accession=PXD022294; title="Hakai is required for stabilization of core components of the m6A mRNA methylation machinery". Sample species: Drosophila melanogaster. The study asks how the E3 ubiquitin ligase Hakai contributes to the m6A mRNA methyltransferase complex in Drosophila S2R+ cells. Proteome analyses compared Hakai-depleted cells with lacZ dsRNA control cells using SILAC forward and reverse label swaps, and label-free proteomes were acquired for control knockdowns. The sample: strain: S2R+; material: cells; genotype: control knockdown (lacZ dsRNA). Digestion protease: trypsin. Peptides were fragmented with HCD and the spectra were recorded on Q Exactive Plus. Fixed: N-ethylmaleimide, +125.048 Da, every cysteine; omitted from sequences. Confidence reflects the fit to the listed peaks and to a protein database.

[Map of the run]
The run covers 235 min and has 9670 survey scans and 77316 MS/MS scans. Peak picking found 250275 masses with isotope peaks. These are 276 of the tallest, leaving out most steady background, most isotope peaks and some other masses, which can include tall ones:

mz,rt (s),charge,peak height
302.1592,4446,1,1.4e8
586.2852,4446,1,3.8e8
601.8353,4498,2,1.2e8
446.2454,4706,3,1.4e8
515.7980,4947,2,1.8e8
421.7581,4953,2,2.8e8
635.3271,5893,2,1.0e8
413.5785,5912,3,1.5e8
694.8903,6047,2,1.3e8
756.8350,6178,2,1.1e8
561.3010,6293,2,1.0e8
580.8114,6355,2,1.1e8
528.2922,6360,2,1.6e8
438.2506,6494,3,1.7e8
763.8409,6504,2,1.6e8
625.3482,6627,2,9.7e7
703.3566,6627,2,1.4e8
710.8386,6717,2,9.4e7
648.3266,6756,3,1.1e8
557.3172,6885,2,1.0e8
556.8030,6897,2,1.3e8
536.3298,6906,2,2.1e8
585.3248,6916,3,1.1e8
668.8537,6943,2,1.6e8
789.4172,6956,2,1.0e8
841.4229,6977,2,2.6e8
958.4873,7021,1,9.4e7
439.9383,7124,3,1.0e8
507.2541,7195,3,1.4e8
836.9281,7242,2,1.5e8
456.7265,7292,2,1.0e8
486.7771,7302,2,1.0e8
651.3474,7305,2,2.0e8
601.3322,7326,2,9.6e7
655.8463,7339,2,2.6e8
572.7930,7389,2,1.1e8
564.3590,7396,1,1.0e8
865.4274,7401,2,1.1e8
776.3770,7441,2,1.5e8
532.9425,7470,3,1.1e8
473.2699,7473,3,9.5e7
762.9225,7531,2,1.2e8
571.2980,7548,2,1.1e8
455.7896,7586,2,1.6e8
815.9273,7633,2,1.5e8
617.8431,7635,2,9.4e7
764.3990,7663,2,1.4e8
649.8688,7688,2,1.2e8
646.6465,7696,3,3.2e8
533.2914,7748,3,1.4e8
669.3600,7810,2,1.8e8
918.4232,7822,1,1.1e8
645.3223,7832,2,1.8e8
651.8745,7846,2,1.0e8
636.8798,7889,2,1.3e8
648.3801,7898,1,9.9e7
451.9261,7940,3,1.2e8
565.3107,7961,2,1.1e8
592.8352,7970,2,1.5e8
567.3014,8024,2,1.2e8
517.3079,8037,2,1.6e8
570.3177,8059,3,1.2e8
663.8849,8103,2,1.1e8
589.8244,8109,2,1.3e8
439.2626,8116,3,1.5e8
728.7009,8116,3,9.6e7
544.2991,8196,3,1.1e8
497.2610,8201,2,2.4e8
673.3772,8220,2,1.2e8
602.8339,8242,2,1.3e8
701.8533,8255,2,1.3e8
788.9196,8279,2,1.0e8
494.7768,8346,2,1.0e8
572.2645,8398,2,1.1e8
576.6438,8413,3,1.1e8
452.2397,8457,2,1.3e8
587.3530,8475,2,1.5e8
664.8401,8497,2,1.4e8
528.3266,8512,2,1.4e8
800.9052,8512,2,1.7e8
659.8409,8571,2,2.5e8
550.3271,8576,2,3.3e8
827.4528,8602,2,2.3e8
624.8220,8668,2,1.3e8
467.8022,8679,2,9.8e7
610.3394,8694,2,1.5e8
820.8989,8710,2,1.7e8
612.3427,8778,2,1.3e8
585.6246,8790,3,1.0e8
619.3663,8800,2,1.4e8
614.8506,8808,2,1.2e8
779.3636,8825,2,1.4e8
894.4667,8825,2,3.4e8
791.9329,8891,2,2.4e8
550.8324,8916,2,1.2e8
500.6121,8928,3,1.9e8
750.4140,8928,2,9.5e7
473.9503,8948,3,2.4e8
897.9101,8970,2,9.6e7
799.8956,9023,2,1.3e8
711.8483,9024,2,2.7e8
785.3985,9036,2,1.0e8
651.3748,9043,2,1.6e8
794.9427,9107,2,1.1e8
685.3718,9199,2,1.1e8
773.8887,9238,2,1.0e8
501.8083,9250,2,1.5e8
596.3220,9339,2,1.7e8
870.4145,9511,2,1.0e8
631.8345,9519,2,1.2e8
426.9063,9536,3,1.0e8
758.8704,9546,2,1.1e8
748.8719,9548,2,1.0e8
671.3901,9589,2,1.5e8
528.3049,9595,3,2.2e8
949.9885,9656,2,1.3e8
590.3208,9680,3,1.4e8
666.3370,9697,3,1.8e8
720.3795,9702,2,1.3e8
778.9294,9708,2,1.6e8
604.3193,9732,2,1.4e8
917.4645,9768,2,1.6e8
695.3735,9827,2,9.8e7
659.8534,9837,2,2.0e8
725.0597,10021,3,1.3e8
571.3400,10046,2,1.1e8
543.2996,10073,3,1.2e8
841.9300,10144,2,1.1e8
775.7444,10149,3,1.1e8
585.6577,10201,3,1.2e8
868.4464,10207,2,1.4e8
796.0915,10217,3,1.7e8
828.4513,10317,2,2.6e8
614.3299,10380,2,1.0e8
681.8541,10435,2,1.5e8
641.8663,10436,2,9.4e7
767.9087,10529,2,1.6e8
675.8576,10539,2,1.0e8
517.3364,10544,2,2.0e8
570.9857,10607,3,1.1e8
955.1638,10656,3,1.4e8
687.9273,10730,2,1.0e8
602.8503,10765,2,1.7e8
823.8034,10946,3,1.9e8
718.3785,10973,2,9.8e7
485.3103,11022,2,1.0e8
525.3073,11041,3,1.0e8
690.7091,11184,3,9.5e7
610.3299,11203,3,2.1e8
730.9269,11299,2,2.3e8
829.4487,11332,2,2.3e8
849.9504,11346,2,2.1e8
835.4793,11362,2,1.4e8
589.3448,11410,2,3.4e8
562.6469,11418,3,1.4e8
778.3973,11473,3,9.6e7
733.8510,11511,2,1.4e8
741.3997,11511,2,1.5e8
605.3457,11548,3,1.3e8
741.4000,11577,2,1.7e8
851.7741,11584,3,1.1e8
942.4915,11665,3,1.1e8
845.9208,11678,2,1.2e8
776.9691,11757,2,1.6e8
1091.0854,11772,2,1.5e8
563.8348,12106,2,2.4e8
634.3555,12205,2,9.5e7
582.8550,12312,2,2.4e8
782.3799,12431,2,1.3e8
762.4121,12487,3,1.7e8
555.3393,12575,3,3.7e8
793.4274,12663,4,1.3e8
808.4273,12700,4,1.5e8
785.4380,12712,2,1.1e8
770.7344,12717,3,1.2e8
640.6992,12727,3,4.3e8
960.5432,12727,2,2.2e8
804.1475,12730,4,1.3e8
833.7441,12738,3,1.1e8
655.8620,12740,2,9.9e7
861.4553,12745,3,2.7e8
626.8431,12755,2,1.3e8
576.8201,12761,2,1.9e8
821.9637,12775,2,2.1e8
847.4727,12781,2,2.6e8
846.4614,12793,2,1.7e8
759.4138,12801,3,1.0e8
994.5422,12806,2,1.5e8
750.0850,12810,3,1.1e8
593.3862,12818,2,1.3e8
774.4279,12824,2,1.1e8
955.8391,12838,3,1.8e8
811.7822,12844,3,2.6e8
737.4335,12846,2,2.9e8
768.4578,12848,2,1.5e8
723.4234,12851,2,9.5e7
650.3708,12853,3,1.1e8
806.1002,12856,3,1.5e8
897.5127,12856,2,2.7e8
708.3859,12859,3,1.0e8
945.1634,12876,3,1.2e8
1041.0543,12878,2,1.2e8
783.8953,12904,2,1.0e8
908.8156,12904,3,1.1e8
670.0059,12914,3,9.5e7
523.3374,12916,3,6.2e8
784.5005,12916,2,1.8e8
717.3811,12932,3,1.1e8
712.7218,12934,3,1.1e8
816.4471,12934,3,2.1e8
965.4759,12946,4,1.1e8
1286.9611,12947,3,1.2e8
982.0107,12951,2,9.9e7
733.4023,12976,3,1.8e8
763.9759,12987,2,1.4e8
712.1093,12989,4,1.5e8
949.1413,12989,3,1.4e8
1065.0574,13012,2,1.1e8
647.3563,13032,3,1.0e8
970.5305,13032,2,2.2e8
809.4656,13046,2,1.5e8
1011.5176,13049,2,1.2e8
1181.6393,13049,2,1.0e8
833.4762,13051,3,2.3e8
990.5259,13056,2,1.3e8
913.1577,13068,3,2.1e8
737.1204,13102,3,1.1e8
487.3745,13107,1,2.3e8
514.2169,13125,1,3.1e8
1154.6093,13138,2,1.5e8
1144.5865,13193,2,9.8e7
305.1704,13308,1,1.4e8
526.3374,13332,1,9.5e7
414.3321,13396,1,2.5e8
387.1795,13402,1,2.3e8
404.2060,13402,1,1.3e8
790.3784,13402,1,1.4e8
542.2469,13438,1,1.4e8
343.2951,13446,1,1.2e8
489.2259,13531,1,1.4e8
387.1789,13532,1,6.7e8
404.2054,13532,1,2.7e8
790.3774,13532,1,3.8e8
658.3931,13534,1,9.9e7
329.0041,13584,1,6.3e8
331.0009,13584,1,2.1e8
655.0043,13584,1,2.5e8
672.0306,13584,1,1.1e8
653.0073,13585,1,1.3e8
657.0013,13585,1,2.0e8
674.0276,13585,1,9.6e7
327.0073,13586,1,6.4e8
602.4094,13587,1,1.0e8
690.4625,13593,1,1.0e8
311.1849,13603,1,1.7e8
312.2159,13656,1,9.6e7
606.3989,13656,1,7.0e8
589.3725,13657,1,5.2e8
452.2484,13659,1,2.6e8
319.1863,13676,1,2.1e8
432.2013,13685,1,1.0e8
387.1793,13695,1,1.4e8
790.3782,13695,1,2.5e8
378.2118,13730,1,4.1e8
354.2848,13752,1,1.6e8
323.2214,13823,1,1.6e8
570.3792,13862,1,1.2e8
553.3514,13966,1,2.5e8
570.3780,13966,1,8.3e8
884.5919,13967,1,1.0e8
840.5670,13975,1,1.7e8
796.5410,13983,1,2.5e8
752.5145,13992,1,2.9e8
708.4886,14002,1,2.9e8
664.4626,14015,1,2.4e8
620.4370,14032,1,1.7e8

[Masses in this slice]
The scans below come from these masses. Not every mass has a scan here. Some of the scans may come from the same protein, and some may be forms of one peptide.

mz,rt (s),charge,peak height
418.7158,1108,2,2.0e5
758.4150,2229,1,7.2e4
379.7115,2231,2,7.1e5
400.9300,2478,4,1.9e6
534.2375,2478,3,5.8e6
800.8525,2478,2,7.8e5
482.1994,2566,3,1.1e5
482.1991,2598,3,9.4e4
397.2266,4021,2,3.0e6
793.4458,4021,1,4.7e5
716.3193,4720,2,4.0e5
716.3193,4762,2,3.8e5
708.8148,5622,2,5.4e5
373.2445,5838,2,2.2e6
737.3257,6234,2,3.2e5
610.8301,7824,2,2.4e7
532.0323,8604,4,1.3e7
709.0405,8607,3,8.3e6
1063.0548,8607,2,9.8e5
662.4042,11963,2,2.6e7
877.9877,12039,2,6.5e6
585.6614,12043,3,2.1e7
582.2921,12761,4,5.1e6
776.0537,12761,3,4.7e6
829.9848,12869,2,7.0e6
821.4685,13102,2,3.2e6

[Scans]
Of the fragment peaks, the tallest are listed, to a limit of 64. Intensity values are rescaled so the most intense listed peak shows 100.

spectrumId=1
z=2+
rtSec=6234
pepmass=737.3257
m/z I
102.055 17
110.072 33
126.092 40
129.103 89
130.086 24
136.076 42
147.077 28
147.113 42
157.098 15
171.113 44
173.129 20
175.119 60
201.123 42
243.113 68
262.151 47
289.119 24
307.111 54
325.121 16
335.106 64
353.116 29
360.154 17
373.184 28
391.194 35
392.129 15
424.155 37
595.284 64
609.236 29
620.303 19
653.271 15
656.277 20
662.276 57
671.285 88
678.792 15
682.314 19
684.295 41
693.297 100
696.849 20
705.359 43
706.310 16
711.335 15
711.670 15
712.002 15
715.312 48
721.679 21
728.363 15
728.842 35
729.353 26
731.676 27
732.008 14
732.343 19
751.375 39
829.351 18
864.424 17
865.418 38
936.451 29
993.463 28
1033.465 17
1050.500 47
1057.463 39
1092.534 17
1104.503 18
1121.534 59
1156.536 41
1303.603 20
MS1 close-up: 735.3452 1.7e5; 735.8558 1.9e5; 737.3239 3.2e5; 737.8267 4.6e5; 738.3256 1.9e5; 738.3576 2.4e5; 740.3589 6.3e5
Possible peptides:
  [+42.0106]-M[+15.9949]YANANGVGFESR | more likely than not
Ion assignments:
175.12 y_1
262.15 y_2
391.19 y_3
595.28 y_5
751.38 y_7
865.42 y_8
936.45 y_9
1050.50 y_10
1121.53 y_11
353.12 b_2
424.16 b_3
609.24 b_5
373.18 y_3-18
1033.47 y_10-17
1104.50 y_11-17
289.12 b_2-64
335.11 b_2-18
360.15 b_3-64
325.12 a_2
102.06 imm E
136.08 imm Y

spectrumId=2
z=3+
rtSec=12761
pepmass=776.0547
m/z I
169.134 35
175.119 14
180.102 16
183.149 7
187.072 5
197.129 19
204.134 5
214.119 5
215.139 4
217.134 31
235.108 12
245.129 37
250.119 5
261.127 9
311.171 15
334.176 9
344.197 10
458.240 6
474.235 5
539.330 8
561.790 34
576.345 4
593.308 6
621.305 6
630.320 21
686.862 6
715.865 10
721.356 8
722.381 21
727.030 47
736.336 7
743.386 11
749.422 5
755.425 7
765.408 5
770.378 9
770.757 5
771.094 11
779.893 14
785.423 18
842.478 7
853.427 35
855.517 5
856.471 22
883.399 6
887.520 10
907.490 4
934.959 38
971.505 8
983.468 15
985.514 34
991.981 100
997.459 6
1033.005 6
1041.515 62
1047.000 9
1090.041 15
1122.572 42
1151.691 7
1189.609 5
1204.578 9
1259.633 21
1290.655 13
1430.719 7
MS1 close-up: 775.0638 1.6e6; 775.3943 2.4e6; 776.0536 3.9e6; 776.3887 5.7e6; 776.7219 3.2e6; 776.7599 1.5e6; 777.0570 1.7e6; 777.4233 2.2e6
Possible peptides:
  FPVNYFDALHHEINCLLR | almost certain
Ion assignments:
175.12 y_1
743.39 y_5
856.47 y_6
985.51 y_7
1122.57 y_8
561.79 y_8(2+)
1259.63 y_9
630.32 y_9(2+)
686.86 y_10(2+)
722.38 y_11(2+)
779.89 y_12(2+)
853.43 y_13(2+)
934.96 y_14(2+)
991.98 y_15(2+)
1041.52 y_16(2+)
1090.04 y_17(2+)
727.03 y_17(3+)
245.13 b_2
344.20 b_3
458.24 b_4
621.31 b_5
883.40 b_7
1204.58 b_10
983.47 y_15-17(2+)
1033.01 y_16-17(2+)
217.13 a_2
593.31 a_5
770.38 p-17(3+)
169.13 int PV-28
187.07 int DA
197.13 int PV
214.12 int VN
311.17 int PVN
474.24 int PVNY

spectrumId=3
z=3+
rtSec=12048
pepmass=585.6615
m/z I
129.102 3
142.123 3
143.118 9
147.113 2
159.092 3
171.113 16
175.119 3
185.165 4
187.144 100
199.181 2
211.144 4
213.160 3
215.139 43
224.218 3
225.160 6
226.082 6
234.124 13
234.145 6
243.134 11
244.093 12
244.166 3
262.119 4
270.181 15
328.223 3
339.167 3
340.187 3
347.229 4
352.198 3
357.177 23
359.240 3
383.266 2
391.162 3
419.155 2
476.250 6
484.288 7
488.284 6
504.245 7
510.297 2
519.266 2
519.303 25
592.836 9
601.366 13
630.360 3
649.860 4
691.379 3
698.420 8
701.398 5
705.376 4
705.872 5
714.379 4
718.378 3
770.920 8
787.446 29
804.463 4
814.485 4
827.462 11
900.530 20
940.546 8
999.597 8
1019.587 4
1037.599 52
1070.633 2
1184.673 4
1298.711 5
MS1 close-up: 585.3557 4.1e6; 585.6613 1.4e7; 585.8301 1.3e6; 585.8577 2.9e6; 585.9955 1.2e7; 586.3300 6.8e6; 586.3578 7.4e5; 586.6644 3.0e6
Possible peptides:
  TLLENFPLELTHLSK | almost certain
Ion assignments:
147.11 y_1
234.15 y_2
347.23 y_3
484.29 y_4
698.42 y_6
827.46 y_7
940.55 y_8
1037.60 y_9
519.30 y_9(2+)
1184.67 y_10
592.84 y_10(2+)
1298.71 y_11
649.86 y_11(2+)
714.38 y_12(2+)
770.92 y_13(2+)
215.14 b_2
328.22 b_3
718.38 b_6
129.10 y_1-18
1019.59 y_9-18
510.30 y_9-18(2+)
705.38 y_12-18(2+)
705.87 y_12-17(2+)
187.14 a_2
211.14 int PL
234.12 int NF-28
243.13 int LE
262.12 int NF
340.19 int PLE
352.20 int LTH
391.16 int ENF
504.25 int LENF
691.38 int PLELTH
Another precursor seems to contribute: ENILASLWPK, 2+, precursor 585.83. Ions: b_2 244.09, y_2 244.17, b_3 357.18, y_5 630.36, y_6 701.40, y_7 814.49

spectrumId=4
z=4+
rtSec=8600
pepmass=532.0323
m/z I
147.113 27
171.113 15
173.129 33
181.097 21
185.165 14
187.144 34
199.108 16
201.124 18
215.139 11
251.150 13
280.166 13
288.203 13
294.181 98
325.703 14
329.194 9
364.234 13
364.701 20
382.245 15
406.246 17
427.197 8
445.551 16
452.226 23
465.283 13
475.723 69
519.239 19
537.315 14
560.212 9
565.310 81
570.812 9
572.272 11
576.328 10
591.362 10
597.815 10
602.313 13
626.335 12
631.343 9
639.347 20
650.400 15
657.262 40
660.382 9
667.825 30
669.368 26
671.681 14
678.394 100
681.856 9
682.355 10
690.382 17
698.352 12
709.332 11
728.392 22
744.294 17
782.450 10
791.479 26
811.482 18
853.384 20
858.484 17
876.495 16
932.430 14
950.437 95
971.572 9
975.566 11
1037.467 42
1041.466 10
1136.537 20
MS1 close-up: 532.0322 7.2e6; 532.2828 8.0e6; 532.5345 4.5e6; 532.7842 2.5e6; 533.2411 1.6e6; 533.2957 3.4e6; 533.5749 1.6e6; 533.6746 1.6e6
Possible peptides:
  ISNLHILPTVSPGSHYDFK | almost certain
Ion assignments:
147.11 y_1
294.18 y_2
572.27 y_4
709.33 y_5
853.38 y_7
427.20 y_7(2+)
950.44 y_8
475.72 y_8(2+)
1037.47 y_9
519.24 y_9(2+)
1136.54 y_10
667.83 y_12(2+)
445.55 y_12(3+)
201.12 b_2
565.31 b_5
678.39 b_6
791.48 b_7
932.43 y_8-18
660.38 b_6-18
971.57 b_9-18
173.13 a_2
537.32 a_5
650.40 a_6
171.11 int PT-28
181.10 int PT-18
199.11 int PT
251.15 int LH
364.23 int LHI
452.23 int SNLH
657.26 int PGSHYD

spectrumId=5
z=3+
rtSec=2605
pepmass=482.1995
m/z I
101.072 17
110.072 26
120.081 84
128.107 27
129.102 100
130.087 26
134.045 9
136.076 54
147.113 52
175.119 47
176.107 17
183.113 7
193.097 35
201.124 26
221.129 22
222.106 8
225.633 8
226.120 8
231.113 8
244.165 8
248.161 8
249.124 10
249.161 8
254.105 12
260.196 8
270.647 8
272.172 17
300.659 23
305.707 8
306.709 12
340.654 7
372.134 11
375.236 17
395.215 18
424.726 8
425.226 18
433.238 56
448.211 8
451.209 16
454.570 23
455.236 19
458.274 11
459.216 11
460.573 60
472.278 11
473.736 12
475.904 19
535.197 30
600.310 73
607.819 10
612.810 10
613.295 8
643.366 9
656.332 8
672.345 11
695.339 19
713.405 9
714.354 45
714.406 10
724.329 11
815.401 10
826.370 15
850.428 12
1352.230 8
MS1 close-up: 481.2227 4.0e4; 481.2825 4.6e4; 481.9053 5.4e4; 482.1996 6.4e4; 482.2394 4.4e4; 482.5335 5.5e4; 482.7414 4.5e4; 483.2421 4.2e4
Possible peptides:
  HSM[+15.9949]YADDSM[+15.9949]LSR | highly likely
Ion assignments:
175.12 y_1
375.24 y_3
724.33 y_6
372.13 b_3
535.20 b_4
458.27 y_4-64
110.07 imm H
136.08 imm Y

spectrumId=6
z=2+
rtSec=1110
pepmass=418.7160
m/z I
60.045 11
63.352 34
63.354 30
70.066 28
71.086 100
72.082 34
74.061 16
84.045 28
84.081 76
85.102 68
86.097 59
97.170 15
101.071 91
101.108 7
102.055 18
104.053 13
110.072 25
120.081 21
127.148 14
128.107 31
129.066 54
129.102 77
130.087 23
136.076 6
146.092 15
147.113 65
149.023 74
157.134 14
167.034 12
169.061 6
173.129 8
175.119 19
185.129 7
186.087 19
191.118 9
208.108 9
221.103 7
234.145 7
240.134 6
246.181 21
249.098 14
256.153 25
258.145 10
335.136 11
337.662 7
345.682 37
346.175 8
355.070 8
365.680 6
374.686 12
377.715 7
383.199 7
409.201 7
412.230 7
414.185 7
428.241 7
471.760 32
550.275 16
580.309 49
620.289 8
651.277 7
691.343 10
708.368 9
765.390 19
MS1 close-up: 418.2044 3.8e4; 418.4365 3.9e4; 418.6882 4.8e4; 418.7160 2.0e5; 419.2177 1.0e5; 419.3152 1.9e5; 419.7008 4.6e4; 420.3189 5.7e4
Possible peptides:
  AGQGNYVK | almost certain
Ion assignments:
147.11 y_1
246.18 y_2
580.31 y_5
708.37 y_6
765.39 y_7
383.20 y_7(2+)
129.07 b_2
129.10 y_1-18
130.09 y_1-17
691.34 y_6-17
346.18 y_6-17(2+)
374.69 y_7-17(2+)
101.07 a_2
335.14 int GNY
72.08 imm V
84.05 imm Q-17
84.08 imm K-17
101.11 imm K
136.08 imm Y

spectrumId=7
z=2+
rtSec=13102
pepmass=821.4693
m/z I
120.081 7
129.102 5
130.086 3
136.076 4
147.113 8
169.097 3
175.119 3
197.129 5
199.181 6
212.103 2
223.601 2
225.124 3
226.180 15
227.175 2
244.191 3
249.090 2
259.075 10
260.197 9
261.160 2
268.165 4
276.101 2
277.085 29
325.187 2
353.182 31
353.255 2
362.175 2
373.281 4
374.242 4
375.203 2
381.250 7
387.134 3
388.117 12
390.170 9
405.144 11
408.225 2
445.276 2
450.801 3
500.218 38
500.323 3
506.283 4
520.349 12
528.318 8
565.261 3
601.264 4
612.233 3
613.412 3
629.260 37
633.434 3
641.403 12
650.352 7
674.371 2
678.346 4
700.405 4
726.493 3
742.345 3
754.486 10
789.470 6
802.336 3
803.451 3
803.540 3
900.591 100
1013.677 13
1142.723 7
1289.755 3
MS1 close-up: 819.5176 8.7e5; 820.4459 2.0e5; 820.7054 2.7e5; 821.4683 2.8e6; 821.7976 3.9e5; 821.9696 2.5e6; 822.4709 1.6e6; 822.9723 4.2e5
Possible peptides:
  [-17.0265]-QIQM[+15.9949]EIPGLIFLLK | almost certain
Ion assignments:
147.11 y_1
260.20 y_2
373.28 y_3
520.35 y_4
633.43 y_5
803.54 y_7
900.59 y_8
450.80 y_8(2+)
1013.68 y_9
1142.72 y_10
1289.76 y_11
225.12 b_2
353.18 b_3
500.22 b_4
629.26 b_5
742.35 b_6
129.10 y_1-18
130.09 y_1-17
700.41 y_12-18(2+)
565.26 b_5-64
612.23 b_5-17
678.35 b_6-64
197.13 a_2
325.19 a_3
601.26 a_5
789.47 p-64(2+)
199.18 int LI-28
227.18 int LI
249.09 int M[+15.9949]E-28
259.08 int M[+15.9949]E-18
261.16 int IF
268.17 int IPG
276.10 int QM[+15.9949]
277.09 int M[+15.9949]E
374.24 int LIF
381.25 int IPGL
387.13 int QM[+15.9949]E-18
390.17 int M[+15.9949]EI
405.14 int QM[+15.9949]E
528.32 int PGLIF
641.40 int PGLIFL
120.08 imm F

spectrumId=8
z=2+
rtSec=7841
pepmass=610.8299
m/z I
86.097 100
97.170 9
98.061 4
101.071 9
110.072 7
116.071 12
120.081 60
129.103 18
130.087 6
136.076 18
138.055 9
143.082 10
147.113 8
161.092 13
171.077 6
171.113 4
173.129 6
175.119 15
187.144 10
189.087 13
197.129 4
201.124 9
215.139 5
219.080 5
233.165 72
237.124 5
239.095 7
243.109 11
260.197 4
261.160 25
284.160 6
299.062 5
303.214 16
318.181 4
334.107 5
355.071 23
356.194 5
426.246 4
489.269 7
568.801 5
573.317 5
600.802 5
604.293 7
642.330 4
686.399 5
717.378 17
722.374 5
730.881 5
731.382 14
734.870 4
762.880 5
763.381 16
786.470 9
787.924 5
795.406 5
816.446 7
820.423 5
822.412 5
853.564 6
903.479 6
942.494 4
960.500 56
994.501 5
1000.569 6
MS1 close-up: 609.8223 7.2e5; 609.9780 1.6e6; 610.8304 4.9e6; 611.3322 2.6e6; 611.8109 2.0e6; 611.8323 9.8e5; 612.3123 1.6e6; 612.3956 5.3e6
Possible peptides:
  FLGSVIDNVEK | almost certain
Ion assignments:
147.11 y_1
489.27 y_4
604.29 y_5
717.38 y_6
816.45 y_7
903.48 y_8
960.50 y_9
261.16 b_2
318.18 b_3
129.10 y_1-18
130.09 y_1-17
942.49 y_9-18
233.17 a_2
171.11 int LG
86.10 imm L/I
120.08 imm F

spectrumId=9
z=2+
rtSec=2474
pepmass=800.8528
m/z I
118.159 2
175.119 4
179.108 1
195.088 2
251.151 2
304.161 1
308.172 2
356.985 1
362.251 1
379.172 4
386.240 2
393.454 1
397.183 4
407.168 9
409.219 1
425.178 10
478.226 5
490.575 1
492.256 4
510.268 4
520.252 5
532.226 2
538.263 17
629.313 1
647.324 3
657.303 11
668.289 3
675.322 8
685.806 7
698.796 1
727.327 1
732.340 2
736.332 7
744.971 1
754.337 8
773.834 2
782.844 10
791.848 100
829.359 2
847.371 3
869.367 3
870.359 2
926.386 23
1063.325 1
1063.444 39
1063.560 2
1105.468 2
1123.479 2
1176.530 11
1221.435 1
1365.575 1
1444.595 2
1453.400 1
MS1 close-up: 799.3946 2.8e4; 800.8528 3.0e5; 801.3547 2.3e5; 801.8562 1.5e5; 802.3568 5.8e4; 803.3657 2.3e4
Possible peptides:
  ETGHLHGDFESSER | almost certain
Ion assignments:
175.12 y_1
304.16 y_2
478.23 y_4
754.34 y_6
869.37 y_7
926.39 y_8
1063.44 y_9
532.23 y_9(2+)
1176.53 y_10
657.30 y_11(2+)
685.81 y_12(2+)
736.33 y_13(2+)
425.18 b_4
538.26 b_5
675.32 b_6
732.34 b_7
847.37 b_8
1123.48 b_10
727.33 y_13-18(2+)
407.17 b_4-18
520.25 b_5-18
829.36 b_8-18
1105.47 b_10-18
397.18 a_4
510.27 a_5
647.32 a_6
791.85 p-18(2+)
195.09 int GH
251.15 int HL
308.17 int GHL
409.22 int TGHL

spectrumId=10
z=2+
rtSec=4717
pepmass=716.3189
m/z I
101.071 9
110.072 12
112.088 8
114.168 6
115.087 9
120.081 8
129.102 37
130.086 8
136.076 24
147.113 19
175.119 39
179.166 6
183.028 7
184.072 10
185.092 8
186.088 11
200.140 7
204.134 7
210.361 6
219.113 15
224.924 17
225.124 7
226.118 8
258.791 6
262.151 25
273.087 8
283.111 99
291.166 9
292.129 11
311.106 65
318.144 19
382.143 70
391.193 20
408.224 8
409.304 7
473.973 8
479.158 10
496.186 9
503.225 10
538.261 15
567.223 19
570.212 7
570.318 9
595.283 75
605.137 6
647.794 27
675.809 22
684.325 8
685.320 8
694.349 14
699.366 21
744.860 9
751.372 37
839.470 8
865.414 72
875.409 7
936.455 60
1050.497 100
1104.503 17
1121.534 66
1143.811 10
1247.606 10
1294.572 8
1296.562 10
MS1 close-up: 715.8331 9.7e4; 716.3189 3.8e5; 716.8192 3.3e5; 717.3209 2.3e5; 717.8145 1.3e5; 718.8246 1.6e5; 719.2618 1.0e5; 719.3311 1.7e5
Possible peptides:
  M[+15.9949]YANANGVGFESR | almost certain
Ion assignments:
175.12 y_1
262.15 y_2
391.19 y_3
538.26 y_4
595.28 y_5
694.35 y_6
751.37 y_7
865.41 y_8
936.46 y_9
1050.50 y_10
1121.53 y_11
311.11 b_2
382.14 b_3
496.19 b_4
567.22 b_5
1104.50 y_11-17
318.14 b_3-64
479.16 b_4-17
503.23 b_5-64
283.11 a_2
684.33 p-64(2+)
186.09 int AN
112.09 imm R-17
120.08 imm F
136.08 imm Y

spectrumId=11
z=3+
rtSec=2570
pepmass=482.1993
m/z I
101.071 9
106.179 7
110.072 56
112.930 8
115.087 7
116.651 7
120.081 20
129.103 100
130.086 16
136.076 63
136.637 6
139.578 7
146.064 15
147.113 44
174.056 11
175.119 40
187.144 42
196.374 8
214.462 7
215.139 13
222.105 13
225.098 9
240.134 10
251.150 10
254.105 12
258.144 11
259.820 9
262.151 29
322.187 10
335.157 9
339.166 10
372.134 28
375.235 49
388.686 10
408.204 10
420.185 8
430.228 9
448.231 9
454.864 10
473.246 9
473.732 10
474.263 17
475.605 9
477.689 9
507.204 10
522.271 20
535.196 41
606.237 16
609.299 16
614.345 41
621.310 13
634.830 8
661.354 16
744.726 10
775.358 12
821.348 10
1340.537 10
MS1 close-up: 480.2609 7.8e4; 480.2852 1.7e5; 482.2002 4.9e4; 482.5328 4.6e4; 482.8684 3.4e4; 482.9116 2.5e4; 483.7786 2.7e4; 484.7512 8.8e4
The same precursor as scan 5. Recurring here: that scan's b_3, b_4, y_1 and y_3.
Possible peptides:
  HSM[+15.9949]YADDSM[+15.9949]LSR | almost certain
Ion assignments:
175.12 y_1
262.15 y_2
375.24 y_3
522.27 y_4
609.30 y_5
420.19 y_7(2+)
225.10 b_2
372.13 b_3
535.20 b_4
606.24 b_5
775.36 y_7-64
821.35 y_7-18
507.20 a_4
110.07 imm H
136.08 imm Y

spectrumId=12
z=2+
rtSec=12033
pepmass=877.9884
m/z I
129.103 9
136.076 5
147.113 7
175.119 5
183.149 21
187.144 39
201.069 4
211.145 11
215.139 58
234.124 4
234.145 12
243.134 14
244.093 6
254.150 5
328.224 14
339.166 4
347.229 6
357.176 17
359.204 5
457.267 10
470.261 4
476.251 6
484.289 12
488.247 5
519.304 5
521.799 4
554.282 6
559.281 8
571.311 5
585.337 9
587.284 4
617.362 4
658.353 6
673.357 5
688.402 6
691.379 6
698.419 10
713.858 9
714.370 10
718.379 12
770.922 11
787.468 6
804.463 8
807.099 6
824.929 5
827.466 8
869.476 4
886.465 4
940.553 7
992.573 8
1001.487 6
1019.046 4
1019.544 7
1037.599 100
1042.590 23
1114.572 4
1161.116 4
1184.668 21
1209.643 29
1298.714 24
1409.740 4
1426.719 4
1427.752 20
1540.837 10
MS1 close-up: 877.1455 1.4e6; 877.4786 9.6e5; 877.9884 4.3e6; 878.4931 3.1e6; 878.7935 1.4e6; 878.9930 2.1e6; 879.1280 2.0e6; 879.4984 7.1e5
Same neutral mass as scan 3, in a different charge state and at about the same time. Recurring here: that scan's y_6, y_7, y_8, y_9, y_9(2+), y_10, y_11 and y_13(2+).
Possible peptides:
  TLLENFPLELTHLSK | almost certain
Ion assignments:
147.11 y_1
234.15 y_2
347.23 y_3
484.29 y_4
585.34 y_5
698.42 y_6
827.47 y_7
940.55 y_8
1037.60 y_9
519.30 y_9(2+)
1184.67 y_10
1298.71 y_11
1427.75 y_12
1540.84 y_13
770.92 y_13(2+)
215.14 b_2
328.22 b_3
457.27 b_4
571.31 b_5
718.38 b_6
129.10 y_1-18
1409.74 y_12-18
554.28 b_5-17
187.14 a_2
869.48 p-17(2+)
183.15 int PL-28
211.15 int PL
243.13 int LE
244.09 int EN
339.17 int LEN-18
357.18 int LEN
470.26 int LLEN
691.38 int PLELTH

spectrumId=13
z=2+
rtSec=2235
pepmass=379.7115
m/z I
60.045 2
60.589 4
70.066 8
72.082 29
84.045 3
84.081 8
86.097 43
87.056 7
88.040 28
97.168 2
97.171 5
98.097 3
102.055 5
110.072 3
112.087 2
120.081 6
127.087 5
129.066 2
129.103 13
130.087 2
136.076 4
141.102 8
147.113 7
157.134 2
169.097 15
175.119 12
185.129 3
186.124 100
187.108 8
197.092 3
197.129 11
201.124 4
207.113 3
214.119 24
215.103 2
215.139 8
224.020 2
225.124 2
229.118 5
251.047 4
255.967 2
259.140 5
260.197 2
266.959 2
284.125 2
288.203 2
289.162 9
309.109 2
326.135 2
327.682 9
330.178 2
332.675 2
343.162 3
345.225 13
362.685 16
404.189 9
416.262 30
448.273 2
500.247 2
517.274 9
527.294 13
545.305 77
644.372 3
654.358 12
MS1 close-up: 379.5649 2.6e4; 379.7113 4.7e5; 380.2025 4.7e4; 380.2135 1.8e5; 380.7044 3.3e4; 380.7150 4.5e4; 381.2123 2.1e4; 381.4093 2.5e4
Possible peptides:
  NVEAGLR | almost certain
Ion assignments:
175.12 y_1
288.20 y_2
345.23 y_3
416.26 y_4
545.31 y_5
644.37 y_6
214.12 b_2
343.16 b_3
527.29 y_5-18
197.09 b_2-17
326.14 b_3-17
87.06 a_1
186.12 a_2
129.07 int AG
201.12 int VE-28
229.12 int VE
72.08 imm V
84.05 imm E-18
86.10 imm L/I
102.06 imm E
112.09 imm R-17

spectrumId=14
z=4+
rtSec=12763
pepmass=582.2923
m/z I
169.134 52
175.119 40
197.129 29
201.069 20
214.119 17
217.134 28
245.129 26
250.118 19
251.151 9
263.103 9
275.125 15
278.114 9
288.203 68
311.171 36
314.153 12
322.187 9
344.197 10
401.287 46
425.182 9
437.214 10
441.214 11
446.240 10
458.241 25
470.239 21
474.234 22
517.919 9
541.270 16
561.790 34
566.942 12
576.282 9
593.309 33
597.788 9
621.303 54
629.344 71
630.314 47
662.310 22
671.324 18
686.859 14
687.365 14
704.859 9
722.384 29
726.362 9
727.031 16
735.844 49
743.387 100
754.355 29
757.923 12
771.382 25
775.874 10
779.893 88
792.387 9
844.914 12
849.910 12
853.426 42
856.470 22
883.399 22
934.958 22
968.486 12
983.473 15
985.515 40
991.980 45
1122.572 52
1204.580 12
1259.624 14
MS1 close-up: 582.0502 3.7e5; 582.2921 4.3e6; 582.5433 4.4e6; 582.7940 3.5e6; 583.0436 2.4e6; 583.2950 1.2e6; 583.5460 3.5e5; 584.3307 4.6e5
Same neutral mass as scan 2, at another charge and at about the same time. Recurring here: that scan's y_9(2+), y_10(2+), y_11(2+), y_12(2+), y_13(2+), y_14(2+), y_15(2+) and y_17(3+).
Possible peptides:
  FPVNYFDALHHEINCLLR | almost certain
Ion assignments:
175.12 y_1
288.20 y_2
401.29 y_3
629.34 y_4
743.39 y_5
856.47 y_6
985.52 y_7
1122.57 y_8
561.79 y_8(2+)
1259.62 y_9
630.31 y_9(2+)
686.86 y_10(2+)
722.38 y_11(2+)
779.89 y_12(2+)
853.43 y_13(2+)
934.96 y_14(2+)
991.98 y_15(2+)
727.03 y_17(3+)
245.13 b_2
344.20 b_3
458.24 b_4
621.30 b_5
883.40 b_7
1204.58 b_10
671.32 b_11(2+)
735.84 b_12(2+)
792.39 b_13(2+)
726.36 y_5-17
968.49 y_7-17
771.38 y_12-17(2+)
844.91 y_13-17(2+)
983.47 y_15-17(2+)
441.21 b_4-17
217.13 a_2
593.31 a_5
169.13 int PV-28
197.13 int PV
214.12 int VN
250.12 int NY-28
251.15 int LH
263.10 int FD
275.13 int HH
278.11 int NY
311.17 int PVN
322.19 int ALH
425.18 int NYF
437.21 int DALH
474.23 int PVNY
687.37 y_10(2+) 13C

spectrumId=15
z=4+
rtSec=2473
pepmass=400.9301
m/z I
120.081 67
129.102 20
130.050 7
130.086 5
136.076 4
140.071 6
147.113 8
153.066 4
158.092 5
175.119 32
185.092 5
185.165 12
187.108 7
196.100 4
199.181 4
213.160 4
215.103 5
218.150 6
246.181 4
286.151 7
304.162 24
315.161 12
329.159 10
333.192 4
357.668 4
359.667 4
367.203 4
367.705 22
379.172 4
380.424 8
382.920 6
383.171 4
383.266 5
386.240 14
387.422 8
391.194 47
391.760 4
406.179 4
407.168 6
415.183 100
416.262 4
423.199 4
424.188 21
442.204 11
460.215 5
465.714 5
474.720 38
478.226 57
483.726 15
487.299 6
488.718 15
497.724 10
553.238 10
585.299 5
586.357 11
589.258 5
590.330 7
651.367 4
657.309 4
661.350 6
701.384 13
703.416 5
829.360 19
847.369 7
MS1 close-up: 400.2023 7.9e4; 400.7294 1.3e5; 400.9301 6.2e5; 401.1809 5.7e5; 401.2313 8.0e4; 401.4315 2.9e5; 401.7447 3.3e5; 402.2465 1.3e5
Same neutral mass as scan 9, at another charge and at about the same time. Recurring here: scan 9's b_8, y_1, y_2 and y_4.
Possible peptides:
  ETGHLHGDFESSER | almost certain
Ion assignments:
175.12 y_1
304.16 y_2
391.19 y_3
196.10 y_3(2+)
478.23 y_4
847.37 b_8
424.19 b_8(2+)
497.72 b_9(2+)
158.09 y_1-17
286.15 y_2-18
460.22 y_4-18
589.26 y_5-18
407.17 b_4-18
329.16 b_6-18(2+)
357.67 b_7-18(2+)
829.36 b_8-18
415.18 b_8-18(2+)
488.72 b_9-18(2+)
553.24 b_10-18(2+)
423.20 int LHGD
120.08 imm F

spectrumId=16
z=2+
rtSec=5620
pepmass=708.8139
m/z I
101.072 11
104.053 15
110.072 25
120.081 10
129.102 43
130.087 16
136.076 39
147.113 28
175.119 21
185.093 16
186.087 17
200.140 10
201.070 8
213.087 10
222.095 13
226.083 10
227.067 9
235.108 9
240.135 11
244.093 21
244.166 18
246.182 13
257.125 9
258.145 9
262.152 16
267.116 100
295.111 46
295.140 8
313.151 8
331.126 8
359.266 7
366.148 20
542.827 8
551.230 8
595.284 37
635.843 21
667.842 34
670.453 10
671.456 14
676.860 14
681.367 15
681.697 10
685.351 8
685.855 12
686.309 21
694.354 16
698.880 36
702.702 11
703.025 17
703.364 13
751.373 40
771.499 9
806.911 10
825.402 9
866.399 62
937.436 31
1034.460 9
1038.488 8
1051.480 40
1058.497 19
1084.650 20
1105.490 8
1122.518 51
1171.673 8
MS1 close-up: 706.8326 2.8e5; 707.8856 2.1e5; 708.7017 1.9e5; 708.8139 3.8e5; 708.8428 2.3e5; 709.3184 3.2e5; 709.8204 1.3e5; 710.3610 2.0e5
Against scan 10, the neutral mass is about 15.01 Da lighter. The peaks in common include that scan's y_1, y_2, y_5, y_6 and y_7.
Possible peptides:
  MYANAN[+0.9840]GVGFESR | almost certain
Ion assignments:
175.12 y_1
262.15 y_2
595.28 y_5
694.35 y_6
751.37 y_7
866.40 y_8
937.44 y_9
1051.48 y_10
1122.52 y_11
295.11 b_2
366.15 b_3
551.23 b_5
1034.46 y_10-17
1105.49 y_11-17
267.12 a_2
186.09 int AN
235.11 int YA
244.09 int AN[+0.9840]G
257.13 int ANA
104.05 imm M
120.08 imm F
136.08 imm Y

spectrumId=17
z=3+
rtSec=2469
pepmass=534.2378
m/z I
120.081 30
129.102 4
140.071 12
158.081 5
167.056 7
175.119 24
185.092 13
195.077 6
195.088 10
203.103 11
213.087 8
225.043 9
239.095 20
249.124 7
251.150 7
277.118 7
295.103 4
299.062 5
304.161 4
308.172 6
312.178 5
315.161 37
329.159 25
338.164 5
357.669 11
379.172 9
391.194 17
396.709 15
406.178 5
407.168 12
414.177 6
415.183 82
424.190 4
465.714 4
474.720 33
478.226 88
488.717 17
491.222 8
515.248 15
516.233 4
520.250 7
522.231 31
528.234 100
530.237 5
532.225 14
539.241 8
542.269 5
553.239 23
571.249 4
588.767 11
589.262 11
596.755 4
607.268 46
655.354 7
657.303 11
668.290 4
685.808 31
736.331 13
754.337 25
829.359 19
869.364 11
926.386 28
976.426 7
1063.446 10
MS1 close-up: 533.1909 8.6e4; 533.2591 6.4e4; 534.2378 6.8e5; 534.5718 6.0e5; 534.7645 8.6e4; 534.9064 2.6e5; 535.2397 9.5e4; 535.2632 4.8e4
The same neutral mass as scan 15, at another charge and at about the same time. Recurring here: that scan's b_8(2+), y_1, y_2, y_3 and y_4.
Possible peptides:
  ETGHLHGDFESSER | almost certain
Ion assignments:
175.12 y_1
304.16 y_2
391.19 y_3
478.23 y_4
607.27 y_5
754.34 y_6
869.36 y_7
926.39 y_8
1063.45 y_9
532.23 y_9(2+)
588.77 y_10(2+)
657.30 y_11(2+)
685.81 y_12(2+)
736.33 y_13(2+)
491.22 y_13(3+)
338.16 b_6(2+)
424.19 b_8(2+)
589.26 y_5-18
213.09 b_2-18
407.17 b_4-18
520.25 b_5-18
329.16 b_6-18(2+)
357.67 b_7-18(2+)
829.36 b_8-18
415.18 b_8-18(2+)
976.43 b_9-18
488.72 b_9-18(2+)
553.24 b_10-18(2+)
596.76 b_11-18(2+)
203.10 a_2
528.23 p-18(3+)
195.09 int GH
249.12 int FE-28
251.15 int HL
277.12 int FE
308.17 int GHL
120.08 imm F

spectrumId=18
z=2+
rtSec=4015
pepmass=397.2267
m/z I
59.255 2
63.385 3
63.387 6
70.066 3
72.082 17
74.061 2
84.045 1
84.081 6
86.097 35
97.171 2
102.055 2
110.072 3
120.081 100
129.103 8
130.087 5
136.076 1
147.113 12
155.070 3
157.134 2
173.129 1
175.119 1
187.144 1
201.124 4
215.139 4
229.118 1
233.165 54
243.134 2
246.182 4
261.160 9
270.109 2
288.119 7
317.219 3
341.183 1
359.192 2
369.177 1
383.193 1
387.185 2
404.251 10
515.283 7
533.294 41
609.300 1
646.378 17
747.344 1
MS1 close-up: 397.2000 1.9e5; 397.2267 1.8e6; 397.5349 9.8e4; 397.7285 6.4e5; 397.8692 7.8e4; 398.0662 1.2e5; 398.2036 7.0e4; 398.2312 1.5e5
Possible peptides:
  FLESAVK | almost certain
Ion assignments:
147.11 y_1
246.18 y_2
317.22 y_3
404.25 y_4
533.29 y_5
646.38 y_6
261.16 b_2
129.10 y_1-18
130.09 y_1-17
515.28 y_5-18
233.17 a_2
215.14 int LE-28
243.13 int LE
270.11 int ESA-18
288.12 int ESA
387.19 int ESAV
72.08 imm V
84.05 imm E-18
84.08 imm K-17
86.10 imm L/I
102.06 imm E
120.08 imm F

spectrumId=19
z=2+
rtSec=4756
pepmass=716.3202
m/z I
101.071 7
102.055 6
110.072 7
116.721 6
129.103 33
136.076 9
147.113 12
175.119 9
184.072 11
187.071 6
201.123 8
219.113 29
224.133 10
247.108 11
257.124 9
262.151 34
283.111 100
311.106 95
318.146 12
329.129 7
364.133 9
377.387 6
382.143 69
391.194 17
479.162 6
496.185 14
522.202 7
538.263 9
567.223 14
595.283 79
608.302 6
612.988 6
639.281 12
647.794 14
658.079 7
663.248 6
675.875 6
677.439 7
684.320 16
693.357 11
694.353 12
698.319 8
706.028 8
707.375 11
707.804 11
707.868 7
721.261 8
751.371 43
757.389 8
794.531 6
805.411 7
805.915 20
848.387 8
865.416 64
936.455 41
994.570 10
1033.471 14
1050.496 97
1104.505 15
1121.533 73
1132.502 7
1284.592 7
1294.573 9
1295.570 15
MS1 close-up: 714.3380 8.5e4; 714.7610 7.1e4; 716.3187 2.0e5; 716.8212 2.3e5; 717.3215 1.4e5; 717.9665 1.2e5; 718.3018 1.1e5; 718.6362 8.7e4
The same precursor as scan 10. The peaks in common include scan 10's y_4, y_5, y_6, y_7, y_8, y_9, y_10 and y_11.
Possible peptides:
  M[+15.9949]YANANGVGFESR | almost certain
Ion assignments:
175.12 y_1
262.15 y_2
391.19 y_3
538.26 y_4
595.28 y_5
694.35 y_6
751.37 y_7
865.42 y_8
936.46 y_9
1050.50 y_10
1121.53 y_11
1284.59 y_12
311.11 b_2
382.14 b_3
496.19 b_4
567.22 b_5
848.39 y_8-17
1033.47 y_10-17
1104.51 y_11-17
247.11 b_2-64
318.15 b_3-64
364.13 b_3-18
479.16 b_4-17
721.26 b_7-17
283.11 a_2
684.32 p-64(2+)
707.80 p-17(2+)
257.12 int ANA
102.06 imm E
136.08 imm Y

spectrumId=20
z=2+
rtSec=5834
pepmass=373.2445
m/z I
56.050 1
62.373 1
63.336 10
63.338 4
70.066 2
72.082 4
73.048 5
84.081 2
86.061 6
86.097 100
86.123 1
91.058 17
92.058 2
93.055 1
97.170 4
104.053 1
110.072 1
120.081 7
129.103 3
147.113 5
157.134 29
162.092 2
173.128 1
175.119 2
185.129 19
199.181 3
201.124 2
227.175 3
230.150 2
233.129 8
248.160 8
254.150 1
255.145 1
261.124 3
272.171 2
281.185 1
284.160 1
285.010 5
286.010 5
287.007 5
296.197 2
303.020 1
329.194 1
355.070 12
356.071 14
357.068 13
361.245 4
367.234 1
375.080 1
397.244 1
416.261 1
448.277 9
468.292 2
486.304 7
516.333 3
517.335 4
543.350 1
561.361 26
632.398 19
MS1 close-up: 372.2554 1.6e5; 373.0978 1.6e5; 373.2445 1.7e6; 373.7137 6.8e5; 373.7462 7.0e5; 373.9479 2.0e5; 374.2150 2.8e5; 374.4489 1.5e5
Possible peptides:
  LALSLTK | almost certain
Ion assignments:
147.11 y_1
248.16 y_2
361.25 y_3
448.28 y_4
561.36 y_5
281.19 y_5(2+)
632.40 y_6
185.13 b_2
129.10 y_1-18
230.15 y_2-18
543.35 y_5-18
367.23 b_4-18
157.13 a_2
173.13 int LS-28
201.12 int LS
84.08 imm K-17
86.10 imm L/I

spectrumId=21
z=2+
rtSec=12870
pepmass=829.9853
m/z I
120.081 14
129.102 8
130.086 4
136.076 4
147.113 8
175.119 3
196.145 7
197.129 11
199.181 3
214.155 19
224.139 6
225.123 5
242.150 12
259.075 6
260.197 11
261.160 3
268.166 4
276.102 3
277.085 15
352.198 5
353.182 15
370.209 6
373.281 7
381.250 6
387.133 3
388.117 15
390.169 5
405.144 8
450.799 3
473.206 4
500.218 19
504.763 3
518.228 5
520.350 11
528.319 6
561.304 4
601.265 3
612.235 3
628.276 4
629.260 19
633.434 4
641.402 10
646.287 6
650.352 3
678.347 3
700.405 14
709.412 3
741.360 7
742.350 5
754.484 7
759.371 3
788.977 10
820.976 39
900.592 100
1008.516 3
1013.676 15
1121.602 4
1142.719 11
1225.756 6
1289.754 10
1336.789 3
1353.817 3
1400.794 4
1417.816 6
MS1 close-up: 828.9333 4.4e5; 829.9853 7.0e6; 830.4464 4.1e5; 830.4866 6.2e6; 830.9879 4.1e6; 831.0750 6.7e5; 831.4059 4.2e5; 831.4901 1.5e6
Relative to scan 7, the neutral mass is about 17.03 Da heavier. Recurring here: that scan's y_3, y_4, y_5, y_8, y_8(2+), y_9, y_10 and y_11. Shifted by that mass: that scan's b_2 to 242.15, b_3 to 370.21, b_5 to 646.29, b_6 to 759.37.
Possible peptides:
  QIQM[+15.9949]EIPGLIFLLK | highly likely
Ion assignments:
147.11 y_1
260.20 y_2
373.28 y_3
520.35 y_4
633.43 y_5
900.59 y_8
450.80 y_8(2+)
1013.68 y_9
1142.72 y_10
1289.75 y_11
1417.82 y_12
709.41 y_12(2+)
242.15 b_2
370.21 b_3
646.29 b_5
759.37 b_6
129.10 y_1-18
130.09 y_1-17
1225.76 y_11-64
1353.82 y_12-64
1400.79 y_12-17
700.41 y_12-18(2+)
224.14 b_2-18
225.12 b_2-17
352.20 b_3-18
353.18 b_3-17
500.22 b_4-17
628.28 b_5-18
629.26 b_5-17
741.36 b_6-18
742.35 b_6-17
1008.52 b_9-18
1121.60 b_10-18
214.16 a_2
820.98 p-18(2+)
259.08 int M[+15.9949]E-18
261.16 int IF
268.17 int IPG
276.10 int QM[+15.9949]
277.09 int M[+15.9949]E
381.25 int IPGL
387.13 int QM[+15.9949]E-18
390.17 int M[+15.9949]EI
405.14 int QM[+15.9949]E
518.23 int IQM[+15.9949]E
528.32 int PGLIF
641.40 int PGLIFL
120.08 imm F

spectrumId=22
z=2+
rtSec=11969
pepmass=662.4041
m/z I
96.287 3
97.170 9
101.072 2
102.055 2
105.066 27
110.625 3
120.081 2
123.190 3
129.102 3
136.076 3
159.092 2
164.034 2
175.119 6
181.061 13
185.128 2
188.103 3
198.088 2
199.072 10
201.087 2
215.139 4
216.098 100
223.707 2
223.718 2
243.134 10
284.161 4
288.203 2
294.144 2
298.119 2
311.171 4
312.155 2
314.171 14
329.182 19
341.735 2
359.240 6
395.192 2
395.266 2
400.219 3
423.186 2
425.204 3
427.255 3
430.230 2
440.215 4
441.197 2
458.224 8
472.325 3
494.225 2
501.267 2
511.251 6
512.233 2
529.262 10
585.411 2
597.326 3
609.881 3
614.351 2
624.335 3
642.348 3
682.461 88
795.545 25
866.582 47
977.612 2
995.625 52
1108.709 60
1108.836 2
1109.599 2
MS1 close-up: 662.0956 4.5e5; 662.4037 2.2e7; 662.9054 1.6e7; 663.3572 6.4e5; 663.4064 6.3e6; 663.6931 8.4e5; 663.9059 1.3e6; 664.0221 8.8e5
Possible peptides:
  SQLEALPILALR | almost certain
Ion assignments:
175.12 y_1
288.20 y_2
359.24 y_3
472.33 y_4
585.41 y_5
682.46 y_6
341.74 y_6(2+)
795.55 y_7
866.58 y_8
995.63 y_9
1108.71 y_10
216.10 b_2
329.18 b_3
458.22 b_4
529.26 b_5
642.35 b_6
977.61 y_9-18
609.88 y_11-18(2+)
198.09 b_2-18
199.07 b_2-17
311.17 b_3-18
312.16 b_3-17
440.22 b_4-18
441.20 b_4-17
511.25 b_5-18
512.23 b_5-17
624.34 b_6-18
188.10 a_2
430.23 a_4
501.27 a_5
614.35 a_6
185.13 int AL
201.09 int EA
215.14 int LE-28
243.13 int LE
314.17 int LEA
395.27 int ALPI
427.26 int LEAL
101.07 imm Q
102.06 imm E

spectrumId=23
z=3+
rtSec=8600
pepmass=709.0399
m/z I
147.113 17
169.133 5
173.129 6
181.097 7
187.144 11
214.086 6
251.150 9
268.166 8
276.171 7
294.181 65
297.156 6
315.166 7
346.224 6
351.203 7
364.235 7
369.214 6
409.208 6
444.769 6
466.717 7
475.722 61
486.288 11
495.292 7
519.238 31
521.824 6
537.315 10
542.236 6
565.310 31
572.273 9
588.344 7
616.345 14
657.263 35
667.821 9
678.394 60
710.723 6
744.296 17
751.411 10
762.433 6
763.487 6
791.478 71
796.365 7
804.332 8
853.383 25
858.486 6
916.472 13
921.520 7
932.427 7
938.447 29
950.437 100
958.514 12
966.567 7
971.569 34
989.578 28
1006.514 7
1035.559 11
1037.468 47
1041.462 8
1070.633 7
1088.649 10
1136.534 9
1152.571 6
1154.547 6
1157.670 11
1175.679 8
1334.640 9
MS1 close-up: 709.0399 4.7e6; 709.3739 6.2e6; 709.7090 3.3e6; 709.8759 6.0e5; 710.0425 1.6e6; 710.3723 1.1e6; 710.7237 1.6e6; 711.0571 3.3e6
Same neutral mass as scan 4, in a different charge state and at about the same time. The peaks in common include that scan's y_4, y_7, y_8, y_8(2+), y_9, y_9(2+), y_10 and y_12(2+).
Possible peptides:
  ISNLHILPTVSPGSHYDFK | almost certain
Ion assignments:
147.11 y_1
294.18 y_2
409.21 y_3
572.27 y_4
796.37 y_6
853.38 y_7
950.44 y_8
475.72 y_8(2+)
1037.47 y_9
519.24 y_9(2+)
1136.53 y_10
1334.64 y_12
667.82 y_12(2+)
1006.51 y_18(2+)
315.17 b_3
565.31 b_5
678.39 b_6
791.48 b_7
444.77 b_8(2+)
989.58 b_9
495.29 b_9(2+)
1088.65 b_10
1175.68 b_11
588.34 b_11(2+)
916.47 b_17(2+)
276.17 y_2-18
932.43 y_8-18
466.72 y_8-18(2+)
297.16 b_3-18
971.57 b_9-18
486.29 b_9-18(2+)
1070.63 b_10-18
1157.67 b_11-18
173.13 a_2
537.32 a_5
763.49 a_7
251.15 int LH
364.24 int LHI
542.24 int PGSHY
657.26 int PGSHYD

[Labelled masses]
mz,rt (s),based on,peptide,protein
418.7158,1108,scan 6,AGQGNYVK,Nup188
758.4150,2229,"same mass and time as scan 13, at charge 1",NVEAGLR,Nup188
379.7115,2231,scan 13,NVEAGLR,Nup188
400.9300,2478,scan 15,ETGHLHGDFESSER,Nup188
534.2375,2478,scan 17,ETGHLHGDFESSER,Nup188
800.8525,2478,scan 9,ETGHLHGDFESSER,Nup188
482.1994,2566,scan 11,HSM[+15.9949]YADDSM[+15.9949]LSR,Nup188
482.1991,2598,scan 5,HSM[+15.9949]YADDSM[+15.9949]LSR,Nup188
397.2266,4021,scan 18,FLESAVK,Nup188
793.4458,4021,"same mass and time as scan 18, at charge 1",FLESAVK,Nup188
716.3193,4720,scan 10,M[+15.9949]YANANGVGFESR,Nup188
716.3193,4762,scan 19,M[+15.9949]YANANGVGFESR,Nup188
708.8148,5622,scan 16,MYANAN[+0.9840]GVGFESR,Nup188
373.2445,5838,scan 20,LALSLTK,Nup188
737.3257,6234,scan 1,[+42.0106]-M[+15.9949]YANANGVGFESR (uncertain),"Nup188, if the peptide is right"
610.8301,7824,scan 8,FLGSVIDNVEK,Nup188
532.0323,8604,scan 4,ISNLHILPTVSPGSHYDFK,Nup188
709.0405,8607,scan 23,ISNLHILPTVSPGSHYDFK,Nup188
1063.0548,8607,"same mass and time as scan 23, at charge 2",ISNLHILPTVSPGSHYDFK,Nup188
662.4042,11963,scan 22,SQLEALPILALR,Nup188
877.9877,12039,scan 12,TLLENFPLELTHLSK,Nup188
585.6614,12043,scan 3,TLLENFPLELTHLSK,Nup188
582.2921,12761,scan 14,FPVNYFDALHHEINCLLR,Nup188
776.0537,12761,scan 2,FPVNYFDALHHEINCLLR,Nup188
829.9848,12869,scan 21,QIQM[+15.9949]EIPGLIFLLK,Nup188
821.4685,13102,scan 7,[-17.0265]-QIQM[+15.9949]EIPGLIFLLK,Nup188

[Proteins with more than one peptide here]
- Scans 2, 3, 4, 5, 6, 7, 8, 9, 10, 11, 12, 13, 14, 15, 16, 17, 18, 19, 20, 21, 22 and 23: 13 peptides of Nucleoporin Nup188 (Nup188, A0A0B4K859). These scans cover residues 360-371, 431-472, 525-556, 559-572, 631-673 and 699-712 of its 1866 residues. Scan 1 may belong here too.